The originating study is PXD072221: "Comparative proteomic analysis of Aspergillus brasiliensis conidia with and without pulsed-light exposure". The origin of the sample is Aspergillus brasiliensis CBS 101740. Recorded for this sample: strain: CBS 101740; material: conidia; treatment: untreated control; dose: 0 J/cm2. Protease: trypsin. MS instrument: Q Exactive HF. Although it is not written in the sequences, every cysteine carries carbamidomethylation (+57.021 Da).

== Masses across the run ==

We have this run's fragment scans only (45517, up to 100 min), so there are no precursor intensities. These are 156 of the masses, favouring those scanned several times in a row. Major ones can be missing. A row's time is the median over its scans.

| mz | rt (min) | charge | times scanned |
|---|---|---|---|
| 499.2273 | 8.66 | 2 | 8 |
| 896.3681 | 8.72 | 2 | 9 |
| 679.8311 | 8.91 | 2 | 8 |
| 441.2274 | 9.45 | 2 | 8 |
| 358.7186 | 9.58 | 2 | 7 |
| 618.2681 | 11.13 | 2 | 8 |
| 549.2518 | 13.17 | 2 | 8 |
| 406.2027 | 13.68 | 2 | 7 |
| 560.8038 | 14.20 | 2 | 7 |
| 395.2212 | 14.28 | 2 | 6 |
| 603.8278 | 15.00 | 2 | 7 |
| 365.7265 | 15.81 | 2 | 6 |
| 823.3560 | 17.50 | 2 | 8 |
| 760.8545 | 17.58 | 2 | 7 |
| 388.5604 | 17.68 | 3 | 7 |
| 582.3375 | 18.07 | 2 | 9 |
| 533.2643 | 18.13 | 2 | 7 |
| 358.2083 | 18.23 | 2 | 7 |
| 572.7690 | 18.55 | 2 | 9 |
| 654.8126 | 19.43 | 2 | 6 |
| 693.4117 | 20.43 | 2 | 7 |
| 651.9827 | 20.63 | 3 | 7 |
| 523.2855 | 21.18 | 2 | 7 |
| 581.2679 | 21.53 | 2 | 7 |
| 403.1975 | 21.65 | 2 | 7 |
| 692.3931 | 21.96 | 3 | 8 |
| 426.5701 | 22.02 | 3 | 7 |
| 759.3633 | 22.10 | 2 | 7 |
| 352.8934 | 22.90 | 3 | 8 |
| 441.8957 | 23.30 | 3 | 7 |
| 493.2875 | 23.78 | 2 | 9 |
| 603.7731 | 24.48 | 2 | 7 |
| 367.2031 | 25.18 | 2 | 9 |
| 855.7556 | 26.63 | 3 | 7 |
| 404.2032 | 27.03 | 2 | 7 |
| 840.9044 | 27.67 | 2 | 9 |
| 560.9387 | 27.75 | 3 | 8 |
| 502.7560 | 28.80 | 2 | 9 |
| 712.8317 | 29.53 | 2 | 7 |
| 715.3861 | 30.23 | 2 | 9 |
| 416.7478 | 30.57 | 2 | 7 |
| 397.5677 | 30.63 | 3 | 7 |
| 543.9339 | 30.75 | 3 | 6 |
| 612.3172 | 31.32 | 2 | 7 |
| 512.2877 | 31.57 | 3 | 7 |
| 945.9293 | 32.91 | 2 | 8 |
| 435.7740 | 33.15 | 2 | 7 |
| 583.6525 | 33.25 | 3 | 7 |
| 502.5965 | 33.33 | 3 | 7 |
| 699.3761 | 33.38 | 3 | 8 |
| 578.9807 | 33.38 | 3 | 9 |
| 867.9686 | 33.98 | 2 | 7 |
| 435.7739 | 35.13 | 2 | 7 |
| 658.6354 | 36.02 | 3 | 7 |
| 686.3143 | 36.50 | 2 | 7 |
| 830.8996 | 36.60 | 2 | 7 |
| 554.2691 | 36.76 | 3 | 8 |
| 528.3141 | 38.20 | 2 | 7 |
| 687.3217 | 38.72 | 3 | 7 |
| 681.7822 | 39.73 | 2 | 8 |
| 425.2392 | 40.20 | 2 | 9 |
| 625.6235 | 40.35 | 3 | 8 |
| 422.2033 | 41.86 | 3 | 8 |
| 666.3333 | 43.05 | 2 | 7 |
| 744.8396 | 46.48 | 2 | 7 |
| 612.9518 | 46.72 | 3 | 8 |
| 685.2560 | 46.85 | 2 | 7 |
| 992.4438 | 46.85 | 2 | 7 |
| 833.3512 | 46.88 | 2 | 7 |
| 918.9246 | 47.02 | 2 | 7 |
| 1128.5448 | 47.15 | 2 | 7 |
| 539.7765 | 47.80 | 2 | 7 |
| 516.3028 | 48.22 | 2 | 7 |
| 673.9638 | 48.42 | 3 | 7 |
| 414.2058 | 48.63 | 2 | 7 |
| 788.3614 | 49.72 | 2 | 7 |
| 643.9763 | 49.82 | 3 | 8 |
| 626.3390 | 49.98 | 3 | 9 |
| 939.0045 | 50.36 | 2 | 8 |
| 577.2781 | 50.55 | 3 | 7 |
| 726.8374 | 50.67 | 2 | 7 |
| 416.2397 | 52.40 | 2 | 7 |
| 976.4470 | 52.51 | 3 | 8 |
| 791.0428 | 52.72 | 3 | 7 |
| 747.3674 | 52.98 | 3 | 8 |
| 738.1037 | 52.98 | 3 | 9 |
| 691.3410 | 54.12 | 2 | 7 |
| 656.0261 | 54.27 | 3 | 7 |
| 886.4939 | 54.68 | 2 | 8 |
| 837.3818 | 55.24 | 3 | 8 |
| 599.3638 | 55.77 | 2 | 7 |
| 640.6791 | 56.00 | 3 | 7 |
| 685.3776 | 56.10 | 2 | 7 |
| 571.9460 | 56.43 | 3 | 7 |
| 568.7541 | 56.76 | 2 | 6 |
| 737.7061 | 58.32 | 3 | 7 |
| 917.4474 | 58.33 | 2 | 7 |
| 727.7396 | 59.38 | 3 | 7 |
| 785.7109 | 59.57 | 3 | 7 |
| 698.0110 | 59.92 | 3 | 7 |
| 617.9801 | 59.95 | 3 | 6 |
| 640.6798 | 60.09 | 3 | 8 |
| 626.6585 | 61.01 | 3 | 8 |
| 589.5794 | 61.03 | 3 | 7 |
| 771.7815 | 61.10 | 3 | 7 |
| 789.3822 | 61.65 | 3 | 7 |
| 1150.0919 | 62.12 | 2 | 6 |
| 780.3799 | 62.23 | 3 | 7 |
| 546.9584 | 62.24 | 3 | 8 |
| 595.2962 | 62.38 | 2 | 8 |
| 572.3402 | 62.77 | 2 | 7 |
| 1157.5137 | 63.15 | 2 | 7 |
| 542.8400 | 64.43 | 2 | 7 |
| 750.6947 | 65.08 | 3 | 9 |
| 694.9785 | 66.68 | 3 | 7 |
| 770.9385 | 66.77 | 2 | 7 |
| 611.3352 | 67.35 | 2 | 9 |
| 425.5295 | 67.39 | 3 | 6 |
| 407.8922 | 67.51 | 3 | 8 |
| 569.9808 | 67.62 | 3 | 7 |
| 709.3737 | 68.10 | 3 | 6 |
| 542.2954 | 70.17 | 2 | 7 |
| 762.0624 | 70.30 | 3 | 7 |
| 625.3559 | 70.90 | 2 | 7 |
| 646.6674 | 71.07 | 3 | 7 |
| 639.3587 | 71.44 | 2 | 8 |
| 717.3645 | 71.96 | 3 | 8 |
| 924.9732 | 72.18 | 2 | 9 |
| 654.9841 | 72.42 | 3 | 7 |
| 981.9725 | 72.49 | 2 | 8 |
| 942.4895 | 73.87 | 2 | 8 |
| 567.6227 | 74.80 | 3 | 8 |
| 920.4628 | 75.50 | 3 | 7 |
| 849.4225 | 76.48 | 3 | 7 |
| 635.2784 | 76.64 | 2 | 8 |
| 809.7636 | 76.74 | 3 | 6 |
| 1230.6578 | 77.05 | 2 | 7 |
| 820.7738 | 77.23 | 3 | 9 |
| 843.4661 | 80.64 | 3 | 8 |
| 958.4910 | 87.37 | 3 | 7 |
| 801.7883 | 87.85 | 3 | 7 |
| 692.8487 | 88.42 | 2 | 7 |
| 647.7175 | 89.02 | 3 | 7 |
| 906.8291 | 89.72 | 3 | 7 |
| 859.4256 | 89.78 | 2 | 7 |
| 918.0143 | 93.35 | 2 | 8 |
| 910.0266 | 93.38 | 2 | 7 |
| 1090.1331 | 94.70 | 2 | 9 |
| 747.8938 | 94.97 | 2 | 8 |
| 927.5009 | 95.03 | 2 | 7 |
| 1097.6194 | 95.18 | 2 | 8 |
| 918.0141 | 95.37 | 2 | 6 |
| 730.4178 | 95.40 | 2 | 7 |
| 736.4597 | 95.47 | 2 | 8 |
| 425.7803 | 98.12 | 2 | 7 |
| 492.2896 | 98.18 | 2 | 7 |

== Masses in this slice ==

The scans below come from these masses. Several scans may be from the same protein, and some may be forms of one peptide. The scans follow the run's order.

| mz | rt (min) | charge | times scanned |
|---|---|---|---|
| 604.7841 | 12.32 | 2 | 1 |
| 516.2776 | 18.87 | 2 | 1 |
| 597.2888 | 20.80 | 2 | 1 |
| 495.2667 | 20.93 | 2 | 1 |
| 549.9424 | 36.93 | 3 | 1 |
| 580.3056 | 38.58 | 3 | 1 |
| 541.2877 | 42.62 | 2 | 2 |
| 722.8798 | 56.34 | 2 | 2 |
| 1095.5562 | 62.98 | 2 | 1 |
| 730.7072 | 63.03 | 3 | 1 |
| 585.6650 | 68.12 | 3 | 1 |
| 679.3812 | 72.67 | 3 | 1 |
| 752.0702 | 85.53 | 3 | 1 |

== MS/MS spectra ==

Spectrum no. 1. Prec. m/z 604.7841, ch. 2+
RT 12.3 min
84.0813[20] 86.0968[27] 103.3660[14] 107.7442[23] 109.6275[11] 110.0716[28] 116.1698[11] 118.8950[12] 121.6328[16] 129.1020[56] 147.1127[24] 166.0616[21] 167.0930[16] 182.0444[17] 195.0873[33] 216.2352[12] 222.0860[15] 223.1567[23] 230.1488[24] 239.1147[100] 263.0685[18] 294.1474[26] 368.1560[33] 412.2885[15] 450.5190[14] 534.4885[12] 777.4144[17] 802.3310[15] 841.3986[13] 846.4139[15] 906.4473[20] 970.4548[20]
Annotation:
| m/z | ion |
|---|---|
| 239.1147 | b(2)+ |
| 129.1020 | y(1)-H2O+ |
| 368.1560 | b(3)+ |
| 110.0716 | imm H |
| 86.0968 | imm L/I |
| 294.1474 | y(2)+ |
| 147.1127 | y(1)+ |
| 230.1488 | y(2)-CH4SO+ |
| 970.4548 | y(8)+ |
| 84.0813 | imm K-NH3 |
| 777.4144 | y(7)-CH4SO+ |
| 802.3310 | b(7)+ |
Sequences that fit:
1. THEYAEAIM(+15.99)K | high, 99%
Source protein: Isocitrate dehydrogenase [NAD] subunit 2, mitochondrial (ASPBRDRAFT_511333, A0A1L9UPW0)

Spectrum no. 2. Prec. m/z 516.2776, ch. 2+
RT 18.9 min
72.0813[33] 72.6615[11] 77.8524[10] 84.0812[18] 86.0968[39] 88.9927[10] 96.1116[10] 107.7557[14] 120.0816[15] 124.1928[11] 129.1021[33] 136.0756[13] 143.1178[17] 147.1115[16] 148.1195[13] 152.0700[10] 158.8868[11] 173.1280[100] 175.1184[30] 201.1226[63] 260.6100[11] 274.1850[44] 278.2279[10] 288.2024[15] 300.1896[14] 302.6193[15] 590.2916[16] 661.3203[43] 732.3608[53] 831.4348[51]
Annotation:
| m/z | ion |
|---|---|
| 173.1280 | a(2)+ |
| 201.1226 | b(2)+ |
| 732.3608 | y(7)+ |
| 831.4348 | y(8)+ |
| 661.3203 | y(6)+ |
| 86.0968 | imm L/I |
| 72.0813 | imm V |
| 175.1184 | y(1)+ |
| 590.2916 | y(5)+ |
| 300.1896 | b(3)+ |
Sequences that fit:
1. SIVAAATNER | high, 99%
Source protein: Pre-mRNA-splicing factor RSE1 (ASPBRDRAFT_205603, A0A1L9UNL8)

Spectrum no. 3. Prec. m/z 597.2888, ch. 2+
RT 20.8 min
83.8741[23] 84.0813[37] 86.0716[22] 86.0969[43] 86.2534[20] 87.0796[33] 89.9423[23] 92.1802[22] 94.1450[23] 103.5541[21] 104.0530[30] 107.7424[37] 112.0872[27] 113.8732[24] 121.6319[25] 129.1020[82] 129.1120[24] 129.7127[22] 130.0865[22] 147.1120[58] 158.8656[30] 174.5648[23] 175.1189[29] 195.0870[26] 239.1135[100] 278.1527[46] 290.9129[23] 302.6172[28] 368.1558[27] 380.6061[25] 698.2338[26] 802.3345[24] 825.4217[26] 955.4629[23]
Annotation:
| m/z | ion |
|---|---|
| 239.1135 | b(2)+ |
| 129.1020 | y(1)-H2O+ |
| 147.1120 | y(1)+ |
| 278.1527 | y(2)+ |
| 86.0969 | imm L/I |
| 84.0813 | imm K-NH3 |
| 104.0530 | imm M |
| 368.1558 | b(3)+ |
| 825.4217 | y(7)+ |
| 802.3345 | b(7)+ |
| 130.0865 | y(1)-NH3+ |
Sequences that fit:
1. THEYAEAIMK isolated at M+1 | high, 99%
Source protein: Isocitrate dehydrogenase [NAD] subunit 2, mitochondrial (ASPBRDRAFT_511333, A0A1L9UPW0)

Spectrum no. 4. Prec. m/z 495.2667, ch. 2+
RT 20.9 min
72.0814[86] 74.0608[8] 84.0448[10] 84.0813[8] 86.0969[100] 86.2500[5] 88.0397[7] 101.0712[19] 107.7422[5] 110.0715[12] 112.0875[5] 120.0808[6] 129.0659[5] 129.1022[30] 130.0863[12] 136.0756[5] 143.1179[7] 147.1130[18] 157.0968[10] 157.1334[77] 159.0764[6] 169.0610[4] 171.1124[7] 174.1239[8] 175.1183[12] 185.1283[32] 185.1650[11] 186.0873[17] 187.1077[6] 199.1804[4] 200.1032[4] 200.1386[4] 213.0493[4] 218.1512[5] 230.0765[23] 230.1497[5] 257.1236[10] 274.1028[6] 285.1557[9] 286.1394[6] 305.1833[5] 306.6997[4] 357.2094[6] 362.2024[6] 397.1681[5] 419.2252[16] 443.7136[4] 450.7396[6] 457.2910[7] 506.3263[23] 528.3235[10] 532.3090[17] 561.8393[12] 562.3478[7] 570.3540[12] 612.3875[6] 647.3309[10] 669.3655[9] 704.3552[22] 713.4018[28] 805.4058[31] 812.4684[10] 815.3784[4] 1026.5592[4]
Annotation:
| m/z | ion |
|---|---|
| 86.0969 | imm L/I |
| 157.1334 | a(2)+ |
| 185.1283 | b(2)+ |
| 805.4058 | y(9)+ |
| 129.1022 | y(1)-H2O+ |
| 704.3552 | y(8)+ |
| 147.1130 | y(1)+ |
| 532.3090 | y(6)+ |
| 419.2252 | y(5)+ |
| 130.0863 | y(1)-NH3+ |
| 647.3309 | y(7)+ |
| 84.0813 | imm K-NH3 |
| 74.0608 | imm T |
| 88.0397 | imm D |
| 171.1124 | int(LG) |
| 143.1179 | int(LG-CO) |
| 274.1028 | int(TGD) |
| 450.7396 | y(10)-H2O++ |
| 286.1394 | int(GDL) |
| 362.2024 | y(4)+ |
| 159.0764 | int(TG) |
| 218.1512 | y(2)+ |
| 305.1833 | y(3)+ |
| 200.1386 | y(2)-H2O+ |
Sequences that fit:
1. ALTGDLGGSAK | high, 99%
Source protein: Isocitrate dehydrogenase [NAD] subunit 2, mitochondrial (ASPBRDRAFT_511333, A0A1L9UPW0)
Likely also present: VGQAVDVVGQAGRPK/3 at m/z 494.28, with b(2)+ 157.0968, b(3)+ 285.1557, y(4)+ 457.2910, y(5)+ 528.3235, y(7)+ 713.4018, y(8)+ 812.4684

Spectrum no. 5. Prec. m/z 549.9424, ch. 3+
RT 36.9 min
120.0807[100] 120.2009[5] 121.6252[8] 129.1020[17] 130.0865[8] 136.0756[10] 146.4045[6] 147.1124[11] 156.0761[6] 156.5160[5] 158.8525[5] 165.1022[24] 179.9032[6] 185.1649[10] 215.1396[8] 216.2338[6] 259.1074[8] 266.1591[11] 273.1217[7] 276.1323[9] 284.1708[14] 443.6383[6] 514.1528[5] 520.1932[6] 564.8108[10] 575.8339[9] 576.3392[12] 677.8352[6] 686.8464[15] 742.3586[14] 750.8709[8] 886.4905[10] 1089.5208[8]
Annotation:
| m/z | ion |
|---|---|
| 120.0807 | imm F |
| 129.1020 | y(1)-H2O+ |
| 686.8464 | y(11)++ |
| 284.1708 | y(2)+ |
| 742.3586 | b(12)-H2O++ |
| 147.1124 | y(1)+ |
| 266.1591 | y(2)-H2O+ |
| 564.8108 | y(9)++ |
| 276.1323 | b(2)+ |
| 750.8709 | y(12)++ |
| 130.0865 | y(1)-NH3+ |
| 259.1074 | b(2)-NH3+ |
| 677.8352 | y(11)-H2O++ |
Sequences that fit:
1. FQEDGRELEFIHK | fairly high, 90%
Source protein: Pre-mRNA-splicing factor RSE1 (ASPBRDRAFT_205603, A0A1L9UNL8)

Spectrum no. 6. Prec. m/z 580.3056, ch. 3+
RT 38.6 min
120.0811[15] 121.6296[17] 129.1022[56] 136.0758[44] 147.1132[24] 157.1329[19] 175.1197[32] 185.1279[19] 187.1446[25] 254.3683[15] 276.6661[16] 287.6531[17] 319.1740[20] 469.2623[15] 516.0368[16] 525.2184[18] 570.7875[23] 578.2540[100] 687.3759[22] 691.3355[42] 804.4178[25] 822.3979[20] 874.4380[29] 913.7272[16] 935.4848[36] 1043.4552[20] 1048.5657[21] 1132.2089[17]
Annotation:
| m/z | ion |
|---|---|
| 578.2540 | y(6)+ |
| 136.0758 | imm Y |
| 691.3355 | y(7)+ |
| 935.4848 | b(9)+ |
| 175.1197 | y(1)+ |
| 804.4178 | y(8)+ |
| 1048.5657 | b(10)+ |
| 319.1740 | y(3)+ |
| 822.3979 | b(8)+ |
| 157.1329 | a(2)+ |
| 185.1279 | b(2)+ |
Sequences that fit:
1. LAGSSKDYIIIGSDSGR | fairly high, 90%
Source protein: Pre-mRNA-splicing factor RSE1 (ASPBRDRAFT_205603, A0A1L9UNL8)

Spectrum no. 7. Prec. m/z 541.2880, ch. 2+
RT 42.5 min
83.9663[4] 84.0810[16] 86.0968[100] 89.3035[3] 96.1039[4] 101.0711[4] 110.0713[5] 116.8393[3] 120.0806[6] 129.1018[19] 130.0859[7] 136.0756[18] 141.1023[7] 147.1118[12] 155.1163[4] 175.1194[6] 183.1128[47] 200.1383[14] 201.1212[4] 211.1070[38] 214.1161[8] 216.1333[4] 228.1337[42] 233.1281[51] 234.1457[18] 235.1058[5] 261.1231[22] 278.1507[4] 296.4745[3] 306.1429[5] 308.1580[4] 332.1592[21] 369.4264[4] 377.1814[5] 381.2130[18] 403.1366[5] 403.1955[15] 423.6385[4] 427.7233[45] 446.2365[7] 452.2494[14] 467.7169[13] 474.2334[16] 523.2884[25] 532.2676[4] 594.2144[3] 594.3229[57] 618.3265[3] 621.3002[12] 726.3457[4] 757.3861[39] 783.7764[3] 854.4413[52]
Annotation:
| m/z | ion |
|---|---|
| 86.0968 | imm L/I |
| 594.3229 | y(6)+ |
| 854.4413 | y(8)+ |
| 233.1281 | int(PY-CO) |
| 427.7233 | y(8)++ |
| 228.1337 | b(2)+ |
| 757.3861 | y(7)+ |
| 211.1070 | b(2)-NH3+ |
| 523.2884 | y(5)+ |
| 261.1231 | int(PY) |
| 332.1592 | int(PYA) |
| 129.1018 | y(1)-H2O+ |
| 136.0756 | imm Y |
| 381.2130 | y(3)+ |
| 234.1457 | y(2)+ |
| 474.2334 | int(PYAAA) |
| 84.0810 | imm K-NH3 |
| 403.1955 | int(PYAA) |
| 200.1383 | a(2)+ |
| 452.2494 | y(4)+ |
| 147.1118 | y(1)+ |
| 621.3002 | int(PYAAAF) |
| 214.1161 | int(AAA) |
| 130.0859 | y(1)-NH3+ |
| 120.0806 | imm F |
| 306.1429 | int(YAA) |
| 235.1058 | int(YA) |
| 377.1814 | int(YAAA) |
| 308.1580 | b(3)-NH3+ |
| 216.1333 | y(2)-H2O+ |
Sequences that fit:
1. LNPYAAAFSK | high, 99%
Source protein: Large ribosomal subunit protein uL4 (ASPBRDRAFT_45745, A0A1L9UCZ0)

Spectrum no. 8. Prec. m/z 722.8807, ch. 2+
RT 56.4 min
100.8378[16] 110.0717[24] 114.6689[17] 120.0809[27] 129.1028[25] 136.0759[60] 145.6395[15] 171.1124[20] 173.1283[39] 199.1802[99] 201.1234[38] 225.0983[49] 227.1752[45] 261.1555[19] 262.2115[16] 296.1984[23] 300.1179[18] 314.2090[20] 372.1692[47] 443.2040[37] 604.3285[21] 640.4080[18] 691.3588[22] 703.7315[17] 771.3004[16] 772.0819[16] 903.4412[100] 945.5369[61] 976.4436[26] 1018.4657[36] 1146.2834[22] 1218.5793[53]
Annotation:
| m/z | ion |
|---|---|
| 903.4412 | y(8)+ |
| 199.1802 | a(2)+ |
| 1218.5793 | y(11)+ |
| 227.1752 | b(2)+ |
| 173.1283 | int(LS-CO) |
| 201.1234 | int(LS) |
| 1018.4657 | y(9)+ |
| 129.1028 | y(1)-H2O+ |
| 296.1984 | b(3)-H2O+ |
| 691.3588 | y(6)+ |
| 604.3285 | y(5)+ |
| 314.2090 | b(3)+ |
| 261.1555 | y(2)+ |
| 300.1179 | int(PDS) |
Sequences that fit:
1. ILSLDPDSTLENK | high, 99%
Source protein: Pre-mRNA-splicing factor RSE1 (ASPBRDRAFT_205603, A0A1L9UNL8)

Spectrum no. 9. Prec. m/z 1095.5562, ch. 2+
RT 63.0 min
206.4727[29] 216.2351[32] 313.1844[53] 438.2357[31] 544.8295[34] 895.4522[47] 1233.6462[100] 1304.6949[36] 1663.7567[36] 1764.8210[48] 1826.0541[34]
Annotation:
| m/z | ion |
|---|---|
| 1233.6462 | y(12)+ |
| 313.1844 | b(3)+ |
| 1764.8210 | y(17)+ |
| 895.4522 | y(9)+ |
| 1663.7567 | y(16)+ |
| 1304.6949 | y(13)+ |
Sequences that fit:
1. VVNITEDDAPQIYTISGAGAR | fairly high, 90%
Source protein: Pre-mRNA-splicing factor RSE1 (ASPBRDRAFT_205603, A0A1L9UNL8)

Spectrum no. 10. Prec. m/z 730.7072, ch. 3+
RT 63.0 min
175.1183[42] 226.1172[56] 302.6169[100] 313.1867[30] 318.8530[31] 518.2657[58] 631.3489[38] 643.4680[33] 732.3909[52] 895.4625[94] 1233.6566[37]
The same neutral mass as scan 9, in a different charge state and at about the same time. Recurring here: scan 9's b(3)+, y(9)+ and y(12)+.
Annotation:
| m/z | ion |
|---|---|
| 895.4625 | y(9)+ |
| 518.2657 | y(6)+ |
| 226.1172 | int(PQ) |
| 732.3909 | y(8)+ |
| 175.1183 | y(1)+ |
| 631.3489 | y(7)+ |
| 1233.6566 | y(12)+ |
| 313.1867 | b(3)+ |
Sequences that fit:
1. VVNITEDDAPQIYTISGAGAR | fairly high, 90%
Source protein: Pre-mRNA-splicing factor RSE1 (ASPBRDRAFT_205603, A0A1L9UNL8)

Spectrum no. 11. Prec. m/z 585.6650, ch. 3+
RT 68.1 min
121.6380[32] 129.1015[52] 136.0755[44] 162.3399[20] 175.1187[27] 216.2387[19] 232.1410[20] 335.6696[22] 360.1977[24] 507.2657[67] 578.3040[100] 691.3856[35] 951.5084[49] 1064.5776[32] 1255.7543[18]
Annotation:
| m/z | ion |
|---|---|
| 578.3040 | y(5)+ |
| 507.2657 | y(4)+ |
| 951.5084 | b(9)+ |
| 691.3856 | y(6)+ |
| 1064.5776 | b(10)+ |
| 175.1187 | y(1)+ |
| 360.1977 | y(3)+ |
| 335.6696 | b(6)++ |
| 232.1410 | y(2)+ |
Sequences that fit:
1. TKVDEPPLALLAFQGR | high, 98%
Source protein: Pre-mRNA-splicing factor RSE1 (ASPBRDRAFT_205603, A0A1L9UNL8)

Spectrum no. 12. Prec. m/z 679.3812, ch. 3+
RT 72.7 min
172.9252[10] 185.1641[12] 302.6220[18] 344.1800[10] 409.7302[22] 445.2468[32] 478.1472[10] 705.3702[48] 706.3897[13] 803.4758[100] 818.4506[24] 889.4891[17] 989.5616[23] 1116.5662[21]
Annotation:
| m/z | ion |
|---|---|
| 803.4758 | y(7)+ |
| 705.3702 | b(7)+ |
| 445.2468 | b(9)++ |
| 818.4506 | b(8)+ |
| 409.7302 | b(8)++ |
| 1116.5662 | b(12)-H2O+ |
| 889.4891 | b(9)+ |
| 344.1800 | b(7)-H2O++ |
Sequences that fit:
1. RFATASALAASSVPSLLFAR | fairly high, 90%
Source protein: Large ribosomal subunit protein uL4 (ASPBRDRAFT_45745, A0A1L9UCZ0)

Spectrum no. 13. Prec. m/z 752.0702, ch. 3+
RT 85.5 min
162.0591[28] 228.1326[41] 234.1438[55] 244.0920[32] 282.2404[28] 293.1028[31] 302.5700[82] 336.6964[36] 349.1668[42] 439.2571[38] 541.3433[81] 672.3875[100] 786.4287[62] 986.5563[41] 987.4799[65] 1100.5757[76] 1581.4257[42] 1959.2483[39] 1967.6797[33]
Annotation:
| m/z | ion |
|---|---|
| 672.3875 | y(6)+ |
| 1100.5757 | y(10)+ |
| 786.4287 | y(7)+ |
| 234.1438 | y(2)+ |
| 349.1668 | y(3)+ |
| 986.5563 | y(9)+ |
| 228.1326 | int(NL) |
| 336.6964 | y(6)++ |
| 244.0920 | int(EN) |
Sequences that fit:
1. GAENLNLVETINSLNPLIDSK | fairly high, 90%
Source protein: Pre-mRNA-splicing factor RSE1 (ASPBRDRAFT_205603, A0A1L9UNL8)

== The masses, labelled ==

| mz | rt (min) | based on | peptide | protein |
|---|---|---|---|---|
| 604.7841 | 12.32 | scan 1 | THEYAEAIM(+15.99)K | Isocitrate dehydrogenase [NAD] subunit 2, mitochondrial (A0A1L9UPW0) |
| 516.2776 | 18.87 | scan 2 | SIVAAATNER | Pre-mRNA-splicing factor RSE1 (A0A1L9UNL8) |
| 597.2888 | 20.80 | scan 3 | THEYAEAIMK isolated at M+1 | Isocitrate dehydrogenase [NAD] subunit 2, mitochondrial (A0A1L9UPW0) |
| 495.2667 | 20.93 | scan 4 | ALTGDLGGSAK | Isocitrate dehydrogenase [NAD] subunit 2, mitochondrial (A0A1L9UPW0) |
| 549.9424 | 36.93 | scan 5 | FQEDGRELEFIHK | Pre-mRNA-splicing factor RSE1 (A0A1L9UNL8) |
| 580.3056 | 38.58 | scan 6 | LAGSSKDYIIIGSDSGR | Pre-mRNA-splicing factor RSE1 (A0A1L9UNL8) |
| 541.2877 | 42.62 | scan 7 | LNPYAAAFSK | Large ribosomal subunit protein uL4 (A0A1L9UCZ0) |
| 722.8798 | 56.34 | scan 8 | ILSLDPDSTLENK | Pre-mRNA-splicing factor RSE1 (A0A1L9UNL8) |
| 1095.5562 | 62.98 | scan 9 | VVNITEDDAPQIYTISGAGAR | Pre-mRNA-splicing factor RSE1 (A0A1L9UNL8) |
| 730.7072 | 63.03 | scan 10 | VVNITEDDAPQIYTISGAGAR | Pre-mRNA-splicing factor RSE1 (A0A1L9UNL8) |
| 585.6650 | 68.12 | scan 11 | TKVDEPPLALLAFQGR | Pre-mRNA-splicing factor RSE1 (A0A1L9UNL8) |
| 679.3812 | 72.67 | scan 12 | RFATASALAASSVPSLLFAR | Large ribosomal subunit protein uL4 (A0A1L9UCZ0) |
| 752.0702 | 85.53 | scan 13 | GAENLNLVETINSLNPLIDSK | Pre-mRNA-splicing factor RSE1 (A0A1L9UNL8) |

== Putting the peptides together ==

- Scans 1, 3 and 4: 2 peptides of Isocitrate dehydrogenase [NAD] subunit 2, mitochondrial (ASPBRDRAFT_511333, A0A1L9UPW0). These scans cover residues 363-383 of its 385 residues.
- Scans 2, 5, 6, 8, 9, 10, 11 and 13: 7 peptides of Pre-mRNA-splicing factor RSE1 (ASPBRDRAFT_205603, A0A1L9UNL8). These scans cover residues 76-92, 407-448, 559-568, 632-644 and 922-950 of its 1209 residues.
- Scans 7 and 12: 2 peptides of Large ribosomal subunit protein uL4 (ASPBRDRAFT_45745, A0A1L9UCZ0). These scans cover residues 78-97 and 294-303 of its 330 residues.